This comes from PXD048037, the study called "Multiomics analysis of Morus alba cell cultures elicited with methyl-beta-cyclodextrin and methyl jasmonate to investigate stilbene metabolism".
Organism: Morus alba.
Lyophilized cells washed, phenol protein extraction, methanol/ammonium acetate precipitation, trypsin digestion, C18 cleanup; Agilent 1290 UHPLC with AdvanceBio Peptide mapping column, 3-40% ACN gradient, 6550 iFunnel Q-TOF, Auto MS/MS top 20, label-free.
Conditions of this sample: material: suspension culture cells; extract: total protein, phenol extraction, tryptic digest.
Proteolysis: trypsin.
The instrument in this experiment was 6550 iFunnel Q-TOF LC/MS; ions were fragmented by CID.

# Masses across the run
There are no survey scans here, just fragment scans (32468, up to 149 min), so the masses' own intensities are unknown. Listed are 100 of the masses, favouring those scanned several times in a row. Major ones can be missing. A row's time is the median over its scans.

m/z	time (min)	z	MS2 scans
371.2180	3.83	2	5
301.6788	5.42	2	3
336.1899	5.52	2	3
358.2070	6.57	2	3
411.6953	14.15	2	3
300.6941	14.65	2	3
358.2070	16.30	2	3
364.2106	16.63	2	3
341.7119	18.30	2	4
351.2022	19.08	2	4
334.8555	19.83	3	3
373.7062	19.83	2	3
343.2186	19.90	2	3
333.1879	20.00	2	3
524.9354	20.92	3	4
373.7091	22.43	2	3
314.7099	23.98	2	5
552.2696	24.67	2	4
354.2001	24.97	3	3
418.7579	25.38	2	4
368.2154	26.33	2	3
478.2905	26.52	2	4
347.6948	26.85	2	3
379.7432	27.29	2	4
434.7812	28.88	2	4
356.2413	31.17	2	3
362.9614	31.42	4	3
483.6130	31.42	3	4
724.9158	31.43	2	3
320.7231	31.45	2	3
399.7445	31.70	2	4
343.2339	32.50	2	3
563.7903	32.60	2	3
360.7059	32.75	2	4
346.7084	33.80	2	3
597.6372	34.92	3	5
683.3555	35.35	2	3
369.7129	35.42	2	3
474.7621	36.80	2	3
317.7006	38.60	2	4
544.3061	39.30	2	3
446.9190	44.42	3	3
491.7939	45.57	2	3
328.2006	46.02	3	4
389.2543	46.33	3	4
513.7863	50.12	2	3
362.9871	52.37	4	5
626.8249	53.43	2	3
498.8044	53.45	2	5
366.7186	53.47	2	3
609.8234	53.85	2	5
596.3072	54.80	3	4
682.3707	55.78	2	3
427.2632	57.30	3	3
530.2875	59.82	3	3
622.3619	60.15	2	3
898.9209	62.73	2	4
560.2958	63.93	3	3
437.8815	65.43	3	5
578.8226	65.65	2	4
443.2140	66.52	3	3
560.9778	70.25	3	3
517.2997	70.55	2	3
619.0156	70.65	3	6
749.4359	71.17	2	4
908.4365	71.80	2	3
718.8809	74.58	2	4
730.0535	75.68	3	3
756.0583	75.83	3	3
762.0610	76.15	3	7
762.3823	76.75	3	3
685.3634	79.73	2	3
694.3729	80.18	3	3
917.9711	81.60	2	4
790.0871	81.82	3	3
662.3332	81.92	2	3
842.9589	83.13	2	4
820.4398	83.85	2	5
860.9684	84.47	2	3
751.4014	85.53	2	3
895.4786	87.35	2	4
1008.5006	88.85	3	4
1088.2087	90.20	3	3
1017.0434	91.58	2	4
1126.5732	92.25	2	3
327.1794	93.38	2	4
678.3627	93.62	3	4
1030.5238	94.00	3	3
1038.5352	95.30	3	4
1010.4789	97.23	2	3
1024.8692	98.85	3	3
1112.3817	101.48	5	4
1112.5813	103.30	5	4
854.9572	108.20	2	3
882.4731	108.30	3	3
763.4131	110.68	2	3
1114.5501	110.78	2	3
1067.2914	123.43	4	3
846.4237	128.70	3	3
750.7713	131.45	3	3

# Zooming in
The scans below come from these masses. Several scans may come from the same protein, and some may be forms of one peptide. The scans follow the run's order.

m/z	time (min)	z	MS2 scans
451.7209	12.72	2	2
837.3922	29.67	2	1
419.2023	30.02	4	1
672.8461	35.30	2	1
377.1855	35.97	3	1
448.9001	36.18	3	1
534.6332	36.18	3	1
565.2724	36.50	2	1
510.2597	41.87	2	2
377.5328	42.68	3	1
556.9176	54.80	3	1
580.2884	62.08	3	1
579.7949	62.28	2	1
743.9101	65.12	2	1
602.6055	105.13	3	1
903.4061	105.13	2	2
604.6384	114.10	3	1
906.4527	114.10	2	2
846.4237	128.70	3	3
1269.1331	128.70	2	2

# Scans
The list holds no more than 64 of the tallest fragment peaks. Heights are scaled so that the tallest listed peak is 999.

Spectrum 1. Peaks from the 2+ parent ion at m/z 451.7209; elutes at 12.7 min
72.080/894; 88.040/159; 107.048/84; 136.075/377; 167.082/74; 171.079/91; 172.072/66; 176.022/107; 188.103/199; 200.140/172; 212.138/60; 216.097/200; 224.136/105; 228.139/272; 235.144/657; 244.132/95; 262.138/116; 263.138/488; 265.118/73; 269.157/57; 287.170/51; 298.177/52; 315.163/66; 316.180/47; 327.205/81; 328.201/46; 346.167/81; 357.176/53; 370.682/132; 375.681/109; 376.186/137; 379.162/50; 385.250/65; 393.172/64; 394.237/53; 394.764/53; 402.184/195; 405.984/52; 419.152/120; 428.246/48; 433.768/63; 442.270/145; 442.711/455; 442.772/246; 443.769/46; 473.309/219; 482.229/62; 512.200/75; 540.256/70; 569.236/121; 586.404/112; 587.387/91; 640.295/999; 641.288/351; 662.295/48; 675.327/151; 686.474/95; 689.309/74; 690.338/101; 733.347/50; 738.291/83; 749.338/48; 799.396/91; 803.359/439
Assigned peaks:
  640.295 y5
  72.080 immonium V
  235.144 a2
  263.138 b2
  442.711 precursor-H2O^2+
  803.359 y6
  136.075 immonium Y
  641.288 b5
  402.184 y6^2+
  88.040 immonium D
  376.186 y3
  262.138 y2
  244.132 y2-H2O
  265.118 internal-YT
  393.172 y6-H2O^2+
  379.162 internal-TYN
Interpretation: VYTYNDK
Certainty: medium, 65%
Source protein: Epidermis-specific secreted glycoprotein EP1 (L484_018658, W9S9U6, Morus notabilis), if the peptide is right

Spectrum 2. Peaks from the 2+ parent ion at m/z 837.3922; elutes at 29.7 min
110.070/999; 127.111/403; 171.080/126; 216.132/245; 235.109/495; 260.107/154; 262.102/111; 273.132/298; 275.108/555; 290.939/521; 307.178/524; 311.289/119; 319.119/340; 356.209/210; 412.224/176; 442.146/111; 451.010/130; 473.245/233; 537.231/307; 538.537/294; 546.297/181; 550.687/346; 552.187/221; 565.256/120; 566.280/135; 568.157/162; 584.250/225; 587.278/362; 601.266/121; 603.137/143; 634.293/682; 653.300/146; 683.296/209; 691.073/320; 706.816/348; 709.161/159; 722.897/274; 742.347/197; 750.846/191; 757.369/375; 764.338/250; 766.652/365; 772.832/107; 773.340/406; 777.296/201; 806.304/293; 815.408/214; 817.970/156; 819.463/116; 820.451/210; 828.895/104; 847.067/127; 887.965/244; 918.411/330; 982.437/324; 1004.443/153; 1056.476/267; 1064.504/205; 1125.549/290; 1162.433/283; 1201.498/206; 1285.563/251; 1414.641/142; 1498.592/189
Assigned peaks:
  110.070 immonium H
  757.369 y5
  1056.476 y8
  764.338 b12^2+
  473.245 y3
  1064.504 b9
  601.266 b10^2+
Interpretation: ITSC(cam)RPSDFHYYK
Certainty: fairly high, 90%
Source protein: Epidermis-specific secreted glycoprotein EP1 (L484_018658, W9S9U6, Morus notabilis)

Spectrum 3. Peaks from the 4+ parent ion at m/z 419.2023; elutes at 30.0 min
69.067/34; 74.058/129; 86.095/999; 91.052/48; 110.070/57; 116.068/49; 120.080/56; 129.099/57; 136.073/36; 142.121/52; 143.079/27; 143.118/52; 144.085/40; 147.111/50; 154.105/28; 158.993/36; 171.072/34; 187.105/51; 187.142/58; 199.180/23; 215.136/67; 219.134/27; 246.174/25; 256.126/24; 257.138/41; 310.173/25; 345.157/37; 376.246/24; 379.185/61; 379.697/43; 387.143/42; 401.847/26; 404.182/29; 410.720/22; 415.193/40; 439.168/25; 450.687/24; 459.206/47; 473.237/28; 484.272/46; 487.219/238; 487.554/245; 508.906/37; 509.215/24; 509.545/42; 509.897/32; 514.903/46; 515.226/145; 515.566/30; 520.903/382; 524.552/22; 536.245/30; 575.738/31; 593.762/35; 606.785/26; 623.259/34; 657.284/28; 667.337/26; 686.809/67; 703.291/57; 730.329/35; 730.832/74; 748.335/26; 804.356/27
Assigned peaks:
  86.095 immonium L/I
  520.903 y12^3+
  487.554 y11^3+ M+1
  487.219 y11^3+
  74.058 y1^2+
  215.136 b2
  686.809 y10^2+
  379.185 y5^2+
  187.142 a2
  110.070 immonium H
  120.080 immonium F
  147.111 y1
  459.206 b8^2+
  136.073 immonium Y
  730.329 y11^2+
  509.897 b12^3+
  473.237 y3
  606.785 y9^2+
  310.173 y2
  450.687 b8-NH3^2+
Interpretation: ITSC(cam)RPSDFHYYK
Certainty: fairly high, 90%
Source protein: Epidermis-specific secreted glycoprotein EP1 (L484_018658, W9S9U6, Morus notabilis)

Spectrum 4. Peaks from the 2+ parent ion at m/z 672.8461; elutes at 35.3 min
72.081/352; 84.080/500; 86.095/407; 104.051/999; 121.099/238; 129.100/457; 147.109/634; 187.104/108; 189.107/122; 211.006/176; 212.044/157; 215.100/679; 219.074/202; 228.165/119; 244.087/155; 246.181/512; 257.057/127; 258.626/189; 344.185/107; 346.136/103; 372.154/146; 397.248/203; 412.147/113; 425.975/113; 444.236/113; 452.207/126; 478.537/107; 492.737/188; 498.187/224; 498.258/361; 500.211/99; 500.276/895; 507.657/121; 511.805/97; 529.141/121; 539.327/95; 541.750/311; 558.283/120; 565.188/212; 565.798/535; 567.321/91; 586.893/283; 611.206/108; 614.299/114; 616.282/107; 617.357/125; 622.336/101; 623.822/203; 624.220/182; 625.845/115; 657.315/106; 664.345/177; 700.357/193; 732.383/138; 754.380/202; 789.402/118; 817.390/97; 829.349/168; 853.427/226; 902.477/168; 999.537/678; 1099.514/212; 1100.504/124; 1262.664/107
Assigned peaks:
  104.051 immonium M
  500.276 y9^2+
  215.100 b2
  999.537 y9
  147.109 y1
  565.798 y10^2+
  246.181 y2
  84.080 immonium K-NH3
  129.100 y1-H2O
  86.095 immonium L/I
  72.081 immonium V
  541.750 b10-NH3^2+
  1099.514 b10
  492.737 b9^2+
  664.345 precursor-NH3^2+
  902.477 y8
  732.383 y6
  617.357 y5
  614.299 y11-H2O^2+
  187.104 a2
  344.185 y3-NH3
  346.136 b3
  500.211 b5
Interpretation: VDMPGLDKQDVK
Certainty: high, 99%
Source protein: SHSP domain-containing protein (L484_001270, W9T1J8, Morus notabilis)

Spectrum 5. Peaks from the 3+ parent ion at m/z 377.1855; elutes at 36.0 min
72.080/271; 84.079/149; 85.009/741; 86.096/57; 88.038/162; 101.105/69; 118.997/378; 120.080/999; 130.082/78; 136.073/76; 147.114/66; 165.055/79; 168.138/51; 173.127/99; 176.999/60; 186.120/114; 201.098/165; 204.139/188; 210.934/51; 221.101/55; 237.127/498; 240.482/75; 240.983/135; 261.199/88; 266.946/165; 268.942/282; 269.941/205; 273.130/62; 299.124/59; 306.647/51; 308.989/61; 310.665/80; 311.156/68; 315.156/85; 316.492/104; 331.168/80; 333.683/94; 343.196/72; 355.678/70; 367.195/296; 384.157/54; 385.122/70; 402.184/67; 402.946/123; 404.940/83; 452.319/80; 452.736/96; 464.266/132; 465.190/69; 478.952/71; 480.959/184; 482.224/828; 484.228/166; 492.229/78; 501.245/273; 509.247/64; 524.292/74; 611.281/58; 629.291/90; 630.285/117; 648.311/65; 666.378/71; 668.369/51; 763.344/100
Assigned peaks:
  120.080 immonium F
  482.224 y4
  367.195 y3
  501.245 b4
  72.080 immonium V
  88.038 immonium D
  84.079 immonium K-NH3
  763.344 b6
  629.291 y5
  136.073 immonium Y
  355.678 y6-H2O^2+
  465.190 y4-NH3
  402.184 b3
  147.114 y1
  648.311 b5
  273.130 a2
  611.281 y5-H2O
Interpretation: YHTVFDYGK
Certainty: fairly high, 90%
Source protein: Aspartic proteinase (L484_014182, W9R9F0, Morus notabilis)

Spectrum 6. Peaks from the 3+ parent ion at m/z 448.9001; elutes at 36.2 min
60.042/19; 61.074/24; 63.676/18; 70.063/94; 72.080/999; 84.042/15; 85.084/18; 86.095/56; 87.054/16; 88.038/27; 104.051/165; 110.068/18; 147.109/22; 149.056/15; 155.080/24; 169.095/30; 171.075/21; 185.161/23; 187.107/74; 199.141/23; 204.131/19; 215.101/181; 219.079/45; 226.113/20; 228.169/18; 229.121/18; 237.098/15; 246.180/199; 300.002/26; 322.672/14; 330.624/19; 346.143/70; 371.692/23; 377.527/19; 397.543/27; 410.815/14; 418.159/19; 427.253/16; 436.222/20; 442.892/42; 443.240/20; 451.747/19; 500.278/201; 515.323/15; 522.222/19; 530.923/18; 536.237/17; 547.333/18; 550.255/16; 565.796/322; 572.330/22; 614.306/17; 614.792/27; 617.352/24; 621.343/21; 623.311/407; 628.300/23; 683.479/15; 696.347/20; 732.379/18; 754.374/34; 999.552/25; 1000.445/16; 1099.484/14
Same neutral mass as scan 4, at another charge. The peaks in common include that scan's b2, b3, y2, y5, y6, y9, y9^2+ and y10^2+.
Assigned peaks:
  72.080 immonium V
  623.311 y11^2+
  565.796 y10^2+
  500.278 y9^2+
  246.180 y2
  215.101 b2
  104.051 immonium M
  70.063 immonium P
  187.107 a2
  346.143 b3
  86.095 immonium L/I
  442.892 precursor-H2O^3+
  614.792 y11-NH3^2+
  88.038 immonium D
  999.552 y9
  617.352 y5
  155.080 internal-PG
  443.240 y8-NH3^2+
  451.747 y8^2+
  228.169 y2-H2O
  732.379 y6
  614.306 y11-H2O^2+
  550.255 b10^2+
  1099.484 b10
Interpretation: VDMPGLDKQDVK
Certainty: high, 99%
Source protein: SHSP domain-containing protein (L484_001270, W9T1J8, Morus notabilis)

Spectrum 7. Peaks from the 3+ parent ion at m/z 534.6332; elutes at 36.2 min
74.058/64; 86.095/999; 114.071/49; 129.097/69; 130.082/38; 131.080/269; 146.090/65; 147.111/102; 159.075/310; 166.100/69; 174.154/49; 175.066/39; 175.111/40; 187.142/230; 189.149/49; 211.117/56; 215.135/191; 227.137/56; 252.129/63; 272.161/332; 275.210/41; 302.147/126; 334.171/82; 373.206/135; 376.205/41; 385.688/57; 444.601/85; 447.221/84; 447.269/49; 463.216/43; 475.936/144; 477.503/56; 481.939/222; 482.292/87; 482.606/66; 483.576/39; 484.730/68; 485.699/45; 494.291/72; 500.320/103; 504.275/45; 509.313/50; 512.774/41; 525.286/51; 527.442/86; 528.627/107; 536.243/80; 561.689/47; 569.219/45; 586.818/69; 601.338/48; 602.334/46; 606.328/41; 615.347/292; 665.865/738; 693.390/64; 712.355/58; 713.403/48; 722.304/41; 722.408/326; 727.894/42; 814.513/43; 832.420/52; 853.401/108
Assigned peaks:
  86.095 immonium L/I
  665.865 y14^2+
  272.161 b3
  722.408 y15^2+
  159.075 b2
  615.347 y13^2+
  131.080 a2
  481.939 y15^3+
  373.206 b4
  528.627 precursor-H2O^3+
  500.320 y4
  147.111 y1
  494.291 y9^2+
  74.058 y1^2+
  713.403 y15-H2O^2+
  275.210 y2
  606.328 y13-H2O^2+
Interpretation: SAITGGGASSSLLPQKK
Certainty: fairly high, 90%
Source protein: RNA-binding protein 8A (L484_015324, W9RID6, Morus notabilis)

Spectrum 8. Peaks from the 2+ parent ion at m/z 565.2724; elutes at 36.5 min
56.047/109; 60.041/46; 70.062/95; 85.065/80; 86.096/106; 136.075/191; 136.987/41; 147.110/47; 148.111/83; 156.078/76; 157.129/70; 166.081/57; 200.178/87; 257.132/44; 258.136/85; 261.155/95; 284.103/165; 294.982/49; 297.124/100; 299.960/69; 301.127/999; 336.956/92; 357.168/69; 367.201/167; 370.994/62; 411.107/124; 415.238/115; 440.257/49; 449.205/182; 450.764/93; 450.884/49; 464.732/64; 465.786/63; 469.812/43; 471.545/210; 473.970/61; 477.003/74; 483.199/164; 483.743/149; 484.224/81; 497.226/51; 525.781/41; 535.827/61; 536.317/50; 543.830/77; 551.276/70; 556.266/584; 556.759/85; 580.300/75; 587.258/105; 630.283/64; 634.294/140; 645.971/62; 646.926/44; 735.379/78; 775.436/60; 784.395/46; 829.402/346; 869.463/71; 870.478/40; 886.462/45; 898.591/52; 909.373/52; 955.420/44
Assigned peaks:
  301.127 b2
  556.266 precursor-H2O^2+
  829.402 y7
  136.075 immonium Y
  367.201 y3
  483.743 y8^2+
  556.759 precursor-NH3^2+
Interpretation: YHTVFDYGK
Certainty: fairly high, 85%
Source protein: Aspartic proteinase (L484_014182, W9R9F0, Morus notabilis)

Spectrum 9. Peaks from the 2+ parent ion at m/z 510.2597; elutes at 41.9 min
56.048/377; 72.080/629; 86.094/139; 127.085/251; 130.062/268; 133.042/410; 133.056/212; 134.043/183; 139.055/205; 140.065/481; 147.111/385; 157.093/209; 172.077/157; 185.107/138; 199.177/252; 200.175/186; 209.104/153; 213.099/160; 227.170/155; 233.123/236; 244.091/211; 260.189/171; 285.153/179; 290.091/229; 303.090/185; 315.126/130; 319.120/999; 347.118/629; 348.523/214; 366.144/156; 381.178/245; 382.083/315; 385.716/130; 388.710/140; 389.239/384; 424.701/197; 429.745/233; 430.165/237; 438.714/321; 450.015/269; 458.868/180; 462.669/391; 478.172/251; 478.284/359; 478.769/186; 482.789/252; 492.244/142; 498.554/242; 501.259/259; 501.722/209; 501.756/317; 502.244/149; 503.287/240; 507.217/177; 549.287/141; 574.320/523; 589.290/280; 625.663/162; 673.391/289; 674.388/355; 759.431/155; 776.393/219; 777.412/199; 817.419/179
Assigned peaks:
  319.120 a2
  72.080 immonium V
  347.118 b2
  574.320 y5
  133.042 a1
  147.111 y1
  389.239 y3
  673.391 y6
  503.287 y4
  86.094 immonium L/I
Interpretation: C(cam)WVANELK
Certainty: fairly high, 90%
Source protein: Epidermis-specific secreted glycoprotein EP1 (L484_018658, W9S9U6, Morus notabilis)

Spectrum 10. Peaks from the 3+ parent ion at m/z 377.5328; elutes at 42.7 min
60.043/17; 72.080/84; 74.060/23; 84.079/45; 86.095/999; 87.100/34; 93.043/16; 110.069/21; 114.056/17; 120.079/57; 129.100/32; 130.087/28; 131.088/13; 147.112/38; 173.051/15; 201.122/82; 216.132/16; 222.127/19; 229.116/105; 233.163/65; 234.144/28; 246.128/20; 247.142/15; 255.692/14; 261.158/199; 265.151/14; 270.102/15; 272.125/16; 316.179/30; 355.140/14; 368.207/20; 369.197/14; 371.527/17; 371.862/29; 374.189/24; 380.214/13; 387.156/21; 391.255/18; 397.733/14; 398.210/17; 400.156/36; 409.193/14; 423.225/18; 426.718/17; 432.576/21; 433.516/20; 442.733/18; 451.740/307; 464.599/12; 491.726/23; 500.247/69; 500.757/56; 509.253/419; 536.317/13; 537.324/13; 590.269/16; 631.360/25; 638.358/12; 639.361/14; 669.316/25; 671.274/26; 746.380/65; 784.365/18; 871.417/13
Assigned peaks:
  86.095 immonium L/I
  509.253 y9^2+
  451.740 y8^2+
  261.158 internal-FL
  229.116 b2
  72.080 immonium V
  201.122 a2
  500.247 y9-H2O^2+
  233.163 internal-FL-CO
  746.380 y6
  120.079 immonium F
  84.079 immonium K-NH3
  147.112 y1
  87.100 immonium L/I M+1
  129.100 y1-H2O
  316.179 y5^2+
  371.862 precursor-NH3^3+
  130.087 y1-NH3
  234.144 y2
  631.360 y5
  74.060 y1^2+
  110.069 immonium H
  423.225 y7^2+
  442.733 y8-H2O^2+
  784.365 b7
  60.043 immonium S
  371.527 precursor-H2O^3+
  216.132 y2-H2O
  272.125 internal-DGV
Interpretation: IDGVDHFLSK
Certainty: high, 99%
Source protein: Epidermis-specific secreted glycoprotein EP1 (L484_018658, W9S9U6, Morus notabilis)

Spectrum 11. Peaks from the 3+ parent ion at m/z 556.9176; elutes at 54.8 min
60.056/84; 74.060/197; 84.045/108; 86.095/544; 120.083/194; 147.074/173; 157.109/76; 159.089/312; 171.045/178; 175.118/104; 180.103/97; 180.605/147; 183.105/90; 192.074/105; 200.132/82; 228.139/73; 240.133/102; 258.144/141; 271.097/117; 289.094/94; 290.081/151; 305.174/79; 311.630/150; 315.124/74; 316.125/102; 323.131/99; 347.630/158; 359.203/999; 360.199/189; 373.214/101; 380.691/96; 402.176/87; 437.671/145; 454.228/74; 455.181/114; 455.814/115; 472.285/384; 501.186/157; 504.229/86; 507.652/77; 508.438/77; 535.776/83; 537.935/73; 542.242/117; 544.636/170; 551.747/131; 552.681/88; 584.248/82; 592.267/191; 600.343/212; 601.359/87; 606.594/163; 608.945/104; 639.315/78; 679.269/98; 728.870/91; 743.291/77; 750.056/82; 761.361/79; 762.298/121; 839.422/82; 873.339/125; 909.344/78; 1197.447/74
Assigned peaks:
  359.203 y3
  86.095 immonium L/I
  472.285 y4
  159.089 immonium W
  600.343 y5
  74.060 immonium T
  551.747 y9-NH3^2+
  762.298 b6-H2O
  84.045 immonium E-H2O
  175.118 y1
  679.269 b5
  180.103 y3^2+
  380.691 y6^2+
  402.176 internal-C(cam)QL
  157.109 y1-H2O
  1197.447 b9
Interpretation: ESFWETEC(cam)QLPSR
Certainty: high, 99%
Source protein: Epidermis-specific secreted glycoprotein EP1 (L484_018658, W9S9U6, Morus notabilis)

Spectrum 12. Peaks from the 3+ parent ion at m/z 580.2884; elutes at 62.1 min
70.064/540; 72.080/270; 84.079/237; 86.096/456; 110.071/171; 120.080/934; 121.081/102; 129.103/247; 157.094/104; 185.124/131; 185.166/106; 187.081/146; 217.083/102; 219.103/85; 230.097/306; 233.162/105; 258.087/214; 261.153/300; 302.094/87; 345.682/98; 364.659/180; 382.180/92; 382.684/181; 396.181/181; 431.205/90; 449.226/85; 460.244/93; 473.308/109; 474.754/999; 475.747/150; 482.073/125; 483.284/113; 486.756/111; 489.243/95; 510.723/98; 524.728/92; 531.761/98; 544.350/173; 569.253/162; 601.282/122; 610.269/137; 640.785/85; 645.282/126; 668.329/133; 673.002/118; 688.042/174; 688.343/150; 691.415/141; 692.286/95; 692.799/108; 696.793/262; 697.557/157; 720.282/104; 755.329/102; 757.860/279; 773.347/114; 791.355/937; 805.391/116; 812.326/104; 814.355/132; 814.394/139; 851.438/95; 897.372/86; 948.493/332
Assigned peaks:
  474.754 y8^2+
  791.355 b7
  120.080 immonium F
  70.064 immonium P
  86.096 immonium L/I
  948.493 y8
  261.153 y2
  72.080 immonium V
  129.103 y1-H2O
  84.079 immonium K-NH3
  396.181 b7^2+
  544.350 y5
  569.253 b5-H2O
  688.343 internal-PC(cam)FALV
  691.415 y6
  773.347 b7-H2O
  473.308 y4
  851.438 y7
  524.728 b9^2+
Interpretation: VKDEDGFPC(cam)FALVNK
Certainty: fairly high, 90%
Source protein: Uncharacterized protein (L484_013688, W9R1H4, Morus notabilis)

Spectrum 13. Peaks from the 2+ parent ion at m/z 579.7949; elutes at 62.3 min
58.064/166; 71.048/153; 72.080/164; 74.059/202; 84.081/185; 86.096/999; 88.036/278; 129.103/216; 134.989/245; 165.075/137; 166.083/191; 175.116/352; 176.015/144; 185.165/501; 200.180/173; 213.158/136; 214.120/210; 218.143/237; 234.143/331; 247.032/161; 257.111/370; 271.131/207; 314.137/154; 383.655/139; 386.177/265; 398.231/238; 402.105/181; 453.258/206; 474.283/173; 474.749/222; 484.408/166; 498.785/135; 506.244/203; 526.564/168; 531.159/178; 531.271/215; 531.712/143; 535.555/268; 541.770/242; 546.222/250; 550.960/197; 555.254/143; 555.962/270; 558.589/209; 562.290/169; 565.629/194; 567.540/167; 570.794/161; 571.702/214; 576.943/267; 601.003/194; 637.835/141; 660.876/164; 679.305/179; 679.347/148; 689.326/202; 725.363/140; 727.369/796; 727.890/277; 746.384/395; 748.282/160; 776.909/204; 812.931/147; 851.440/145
Assigned peaks: none made
Interpretation: unidentified

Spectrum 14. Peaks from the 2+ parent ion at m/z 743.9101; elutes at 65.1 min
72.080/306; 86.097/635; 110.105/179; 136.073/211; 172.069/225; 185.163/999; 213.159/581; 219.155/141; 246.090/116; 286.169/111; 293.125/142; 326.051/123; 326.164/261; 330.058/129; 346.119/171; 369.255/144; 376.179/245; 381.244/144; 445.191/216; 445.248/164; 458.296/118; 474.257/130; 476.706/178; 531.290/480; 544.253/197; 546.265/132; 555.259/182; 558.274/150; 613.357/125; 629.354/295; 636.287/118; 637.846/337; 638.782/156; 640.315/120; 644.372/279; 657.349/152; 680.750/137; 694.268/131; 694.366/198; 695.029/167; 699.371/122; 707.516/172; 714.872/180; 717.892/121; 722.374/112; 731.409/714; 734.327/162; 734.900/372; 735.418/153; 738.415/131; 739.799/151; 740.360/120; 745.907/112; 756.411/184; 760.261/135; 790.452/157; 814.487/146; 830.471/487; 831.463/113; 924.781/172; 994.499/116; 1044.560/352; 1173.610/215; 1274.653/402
Assigned peaks: none made
Interpretation: unknown

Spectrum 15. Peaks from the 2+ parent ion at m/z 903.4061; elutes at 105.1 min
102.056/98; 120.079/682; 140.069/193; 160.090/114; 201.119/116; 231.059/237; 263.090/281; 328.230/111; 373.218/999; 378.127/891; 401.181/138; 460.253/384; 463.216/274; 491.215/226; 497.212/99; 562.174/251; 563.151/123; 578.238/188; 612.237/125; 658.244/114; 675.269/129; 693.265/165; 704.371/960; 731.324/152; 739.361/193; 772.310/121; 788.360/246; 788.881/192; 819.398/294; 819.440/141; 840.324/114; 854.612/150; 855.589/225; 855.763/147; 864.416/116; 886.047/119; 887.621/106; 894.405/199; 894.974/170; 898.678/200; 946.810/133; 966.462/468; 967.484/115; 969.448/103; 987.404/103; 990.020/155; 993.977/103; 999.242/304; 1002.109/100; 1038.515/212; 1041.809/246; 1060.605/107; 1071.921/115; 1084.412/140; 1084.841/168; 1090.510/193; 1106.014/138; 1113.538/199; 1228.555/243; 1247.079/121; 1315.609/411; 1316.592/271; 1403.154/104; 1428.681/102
Assigned peaks:
  373.218 y3
  704.371 y6
  378.127 b3
  120.079 immonium F
  966.462 y8
  1315.609 y11
  460.253 y4
  819.398 y7
  463.216 a4
  1228.555 y10
  231.059 b2
  491.215 b4
  1113.538 y9
  894.405 precursor-H2O^2+
  578.238 b5
  693.265 b6
  1084.412 b9-H2O
  675.269 b6-H2O
  987.404 b8
  1428.681 y12
Interpretation: DDFLSDFFDPFSPTR
Certainty: high, 99%
Source protein: SHSP domain-containing protein (L484_001270, W9T1J8, Morus notabilis)

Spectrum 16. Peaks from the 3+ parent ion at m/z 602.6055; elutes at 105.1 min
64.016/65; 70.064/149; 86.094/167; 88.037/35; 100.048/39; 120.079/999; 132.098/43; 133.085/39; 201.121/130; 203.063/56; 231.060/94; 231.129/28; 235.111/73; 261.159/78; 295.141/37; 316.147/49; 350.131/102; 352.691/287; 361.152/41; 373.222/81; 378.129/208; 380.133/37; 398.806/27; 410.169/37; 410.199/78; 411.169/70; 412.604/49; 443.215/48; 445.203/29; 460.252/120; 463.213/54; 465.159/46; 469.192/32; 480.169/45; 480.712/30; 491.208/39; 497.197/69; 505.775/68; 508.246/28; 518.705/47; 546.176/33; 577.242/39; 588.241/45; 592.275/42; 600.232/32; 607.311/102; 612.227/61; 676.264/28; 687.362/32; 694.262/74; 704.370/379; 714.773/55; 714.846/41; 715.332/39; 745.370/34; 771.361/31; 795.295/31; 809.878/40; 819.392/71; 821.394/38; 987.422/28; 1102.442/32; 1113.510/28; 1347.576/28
Same neutral mass as scan 15, in a different charge state and at about the same time. Recurring here: that scan's b2, b3, b4, b8, y3, y4, y6 and y7.
Assigned peaks:
  120.079 immonium F
  704.370 y6
  352.691 y6^2+
  378.129 b3
  86.094 immonium L/I
  70.064 immonium P
  460.252 y4
  350.131 a3
  607.311 y5
  231.060 b2
  373.222 y3
  261.159 internal-FL
  410.199 y7^2+
  819.392 y7
  203.063 a2
  714.846 y12^2+
  491.208 b4
  295.141 internal-FF
  410.169 internal-DFF
  1102.442 b9
  987.422 b8
Interpretation: DDFLSDFFDPFSPTR
Certainty: high, 99%
Source protein: SHSP domain-containing protein (L484_001270, W9T1J8, Morus notabilis)

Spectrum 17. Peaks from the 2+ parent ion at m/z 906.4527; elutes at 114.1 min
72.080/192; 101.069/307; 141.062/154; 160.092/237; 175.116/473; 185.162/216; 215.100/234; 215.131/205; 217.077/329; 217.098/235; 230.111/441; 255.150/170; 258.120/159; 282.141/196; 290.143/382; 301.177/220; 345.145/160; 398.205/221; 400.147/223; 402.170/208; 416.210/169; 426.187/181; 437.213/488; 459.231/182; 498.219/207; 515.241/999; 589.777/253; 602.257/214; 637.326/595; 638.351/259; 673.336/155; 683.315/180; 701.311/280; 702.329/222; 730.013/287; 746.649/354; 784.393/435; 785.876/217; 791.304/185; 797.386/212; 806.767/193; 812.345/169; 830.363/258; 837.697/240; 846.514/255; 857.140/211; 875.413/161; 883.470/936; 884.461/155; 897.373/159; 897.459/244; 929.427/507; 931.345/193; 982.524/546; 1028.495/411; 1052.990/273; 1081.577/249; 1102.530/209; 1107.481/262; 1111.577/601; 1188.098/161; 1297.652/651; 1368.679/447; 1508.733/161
Assigned peaks:
  515.241 b5
  883.470 y7
  1297.652 y10
  1111.577 y9
  637.326 y5
  982.524 y8
  929.427 b8
  437.213 y3
  175.116 y1
  1368.679 y11
  230.111 internal-TQ
  784.393 y6
  1028.495 b9
  290.143 y2
  101.069 immonium Q
  701.311 b6
  830.363 b7
  215.100 b2
  498.219 b5-NH3
  72.080 immonium V
  426.187 b4-H2O
  683.315 b6-H2O
  812.345 b7-H2O
  258.120 internal-AW
Interpretation: VDTQAWEVVFSIFDR
Certainty: high, 99%
Source protein: Epidermis-specific secreted glycoprotein EP1 (L484_018658, W9S9U6, Morus notabilis)

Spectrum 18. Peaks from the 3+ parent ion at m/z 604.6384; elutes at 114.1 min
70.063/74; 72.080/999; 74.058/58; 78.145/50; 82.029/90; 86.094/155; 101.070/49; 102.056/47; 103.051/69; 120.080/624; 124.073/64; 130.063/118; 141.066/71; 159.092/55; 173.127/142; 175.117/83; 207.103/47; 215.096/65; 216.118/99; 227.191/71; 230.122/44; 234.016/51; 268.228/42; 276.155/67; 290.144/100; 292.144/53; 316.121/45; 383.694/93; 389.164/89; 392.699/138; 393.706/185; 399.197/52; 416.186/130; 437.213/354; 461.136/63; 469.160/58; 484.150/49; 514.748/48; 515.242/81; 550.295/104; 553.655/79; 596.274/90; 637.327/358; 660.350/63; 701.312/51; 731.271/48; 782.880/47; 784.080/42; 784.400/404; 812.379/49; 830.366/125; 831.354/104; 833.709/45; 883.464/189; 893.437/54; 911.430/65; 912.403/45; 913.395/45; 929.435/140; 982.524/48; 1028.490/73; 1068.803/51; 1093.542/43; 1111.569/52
The same neutral mass as scan 17, in a different charge state and at about the same time. The peaks in common include scan 17's y1, y2, y3, y5, y6, y7, y8 and y9.
Assigned peaks:
  72.080 immonium V
  120.080 immonium F
  784.400 y6
  637.327 y5
  437.213 y3
  883.464 y7
  86.094 immonium L/I
  929.435 b8
  392.699 y6^2+
  830.366 b7
  550.295 y4
  290.144 y2
  383.694 y6-H2O^2+
  175.117 y1
  515.242 b5
  1028.490 b9
  911.430 b8-H2O
  74.058 immonium T
  159.092 immonium W
  1111.569 y9
  701.312 b6
  101.070 immonium Q
  982.524 y8
  912.403 b8-NH3
  1093.542 y9-H2O
Interpretation: VDTQAWEVVFSIFDR
Certainty: high, 99%
Source protein: Epidermis-specific secreted glycoprotein EP1 (L484_018658, W9S9U6, Morus notabilis)

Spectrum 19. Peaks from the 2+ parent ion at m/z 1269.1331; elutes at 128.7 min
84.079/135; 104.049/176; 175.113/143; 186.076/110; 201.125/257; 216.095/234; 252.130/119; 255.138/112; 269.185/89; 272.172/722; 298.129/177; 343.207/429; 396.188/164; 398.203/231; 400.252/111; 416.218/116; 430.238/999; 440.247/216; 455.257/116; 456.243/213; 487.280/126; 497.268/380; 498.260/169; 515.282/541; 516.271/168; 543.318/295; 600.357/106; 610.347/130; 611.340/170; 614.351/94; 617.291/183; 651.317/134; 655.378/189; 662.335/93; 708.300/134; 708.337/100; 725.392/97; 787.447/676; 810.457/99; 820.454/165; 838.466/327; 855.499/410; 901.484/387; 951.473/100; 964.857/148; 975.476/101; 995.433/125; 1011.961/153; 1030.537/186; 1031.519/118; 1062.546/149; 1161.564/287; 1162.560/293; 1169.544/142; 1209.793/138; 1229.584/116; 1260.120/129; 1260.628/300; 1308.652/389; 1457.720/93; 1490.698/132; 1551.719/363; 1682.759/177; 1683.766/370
Assigned peaks:
  430.238 y4
  272.172 y2
  787.447 y7
  515.282 b5
  343.207 y3
  855.499 b8
  1308.652 y11
  901.484 y8
  497.268 b5-H2O
  1551.719 y13
  838.466 b8-NH3
  1260.628 precursor-NH3^2+
  543.318 y5
  1162.560 y10 M+1
  1161.564 y10
  201.125 b2
  398.203 b4-H2O
  1030.537 y9
  1682.759 y14
  611.340 b6-NH3
  498.260 b5-NH3
  1490.698 b13-NH3
  610.347 b6-H2O
  1260.120 precursor-H2O^2+
  416.218 b4
  725.392 b7-NH3
Interpretation: SLSQVLNLMDQFMENPFLSAPR
Certainty: high, 99%
Source protein: SHSP domain-containing protein (L484_001270, W9T1J8, Morus notabilis)

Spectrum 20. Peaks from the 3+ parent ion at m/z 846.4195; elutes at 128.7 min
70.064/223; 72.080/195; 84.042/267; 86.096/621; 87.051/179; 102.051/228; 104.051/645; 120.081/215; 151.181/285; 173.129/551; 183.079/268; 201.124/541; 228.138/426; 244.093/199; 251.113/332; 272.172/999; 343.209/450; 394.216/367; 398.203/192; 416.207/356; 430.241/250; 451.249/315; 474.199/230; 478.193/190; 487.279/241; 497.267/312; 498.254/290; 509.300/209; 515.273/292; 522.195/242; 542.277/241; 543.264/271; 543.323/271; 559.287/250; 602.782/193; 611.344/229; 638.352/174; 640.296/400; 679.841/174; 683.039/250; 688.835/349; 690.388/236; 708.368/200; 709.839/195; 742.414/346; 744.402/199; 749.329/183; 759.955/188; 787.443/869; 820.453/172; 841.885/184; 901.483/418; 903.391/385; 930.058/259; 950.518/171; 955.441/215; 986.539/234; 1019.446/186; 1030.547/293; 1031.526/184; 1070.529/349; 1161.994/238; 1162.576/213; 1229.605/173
Same neutral mass as scan 19, at another charge and at about the same time. Recurring here: scan 19's b5, y2, y3, y4, y5, y7, y8 and y9.
Assigned peaks:
  272.172 y2
  787.443 y7
  104.051 immonium M
  86.096 immonium L/I
  173.129 a2
  201.124 b2
  343.209 y3
  901.483 y8
  416.207 b4
  742.414 b7
  451.249 y8^2+
  497.267 b5-H2O
  1030.547 y9
  515.273 b5
  498.254 b5-NH3
  543.323 y5
  430.241 y4
  690.388 y6
  986.539 b9
  474.199 internal-NLMD
  611.344 b6-NH3
  70.064 immonium P
  955.441 y16^2+
  120.081 immonium F
  244.093 internal-DQ
  709.839 y12-H2O^2+
  72.080 immonium V
  398.203 b4-H2O
  841.885 y14^2+
  1229.605 b11
Interpretation: SLSQVLNLMDQFMENPFLSAPR
Certainty: high, 99%
Source protein: SHSP domain-containing protein (L484_001270, W9T1J8, Morus notabilis)

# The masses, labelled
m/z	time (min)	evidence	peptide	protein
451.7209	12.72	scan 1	VYTYNDK (uncertain)	Epidermis-specific secreted glycoprotein EP1 (W9S9U6), if the peptide is right
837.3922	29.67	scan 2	ITSC(cam)RPSDFHYYK	Epidermis-specific secreted glycoprotein EP1 (W9S9U6)
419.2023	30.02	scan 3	ITSC(cam)RPSDFHYYK	Epidermis-specific secreted glycoprotein EP1 (W9S9U6)
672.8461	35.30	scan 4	VDMPGLDKQDVK	SHSP domain-containing protein (W9T1J8)
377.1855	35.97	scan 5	YHTVFDYGK	Aspartic proteinase (W9R9F0)
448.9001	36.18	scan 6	VDMPGLDKQDVK	SHSP domain-containing protein (W9T1J8)
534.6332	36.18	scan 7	SAITGGGASSSLLPQKK	RNA-binding protein 8A (W9RID6)
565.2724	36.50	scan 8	YHTVFDYGK	Aspartic proteinase (W9R9F0)
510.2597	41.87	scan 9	C(cam)WVANELK	Epidermis-specific secreted glycoprotein EP1 (W9S9U6)
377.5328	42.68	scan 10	IDGVDHFLSK	Epidermis-specific secreted glycoprotein EP1 (W9S9U6)
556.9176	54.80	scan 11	ESFWETEC(cam)QLPSR	Epidermis-specific secreted glycoprotein EP1 (W9S9U6)
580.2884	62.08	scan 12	VKDEDGFPC(cam)FALVNK	Uncharacterized protein (W9R1H4)
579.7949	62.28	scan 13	not assigned	-
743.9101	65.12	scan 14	not assigned	-
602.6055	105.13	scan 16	DDFLSDFFDPFSPTR	SHSP domain-containing protein (W9T1J8)
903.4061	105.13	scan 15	DDFLSDFFDPFSPTR	SHSP domain-containing protein (W9T1J8)
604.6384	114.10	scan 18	VDTQAWEVVFSIFDR	Epidermis-specific secreted glycoprotein EP1 (W9S9U6)
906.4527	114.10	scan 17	VDTQAWEVVFSIFDR	Epidermis-specific secreted glycoprotein EP1 (W9S9U6)
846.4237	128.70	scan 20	SLSQVLNLMDQFMENPFLSAPR	SHSP domain-containing protein (W9T1J8)
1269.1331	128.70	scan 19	SLSQVLNLMDQFMENPFLSAPR	SHSP domain-containing protein (W9T1J8)

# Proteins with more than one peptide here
- Scans 2, 3, 9, 10, 11, 17 and 18: 5 peptides of Epidermis-specific secreted glycoprotein EP1 (L484_018658, W9S9U6, Morus notabilis). These scans cover residues 290-317, 350-372 and 406-413 of its 431 residues. Scan 1 may belong here too.
- Scans 4, 6, 15, 16, 19 and 20: 3 peptides of SHSP domain-containing protein (L484_001270, W9T1J8, Morus notabilis). These scans cover residues 73-109 and 133-144 of its 217 residues.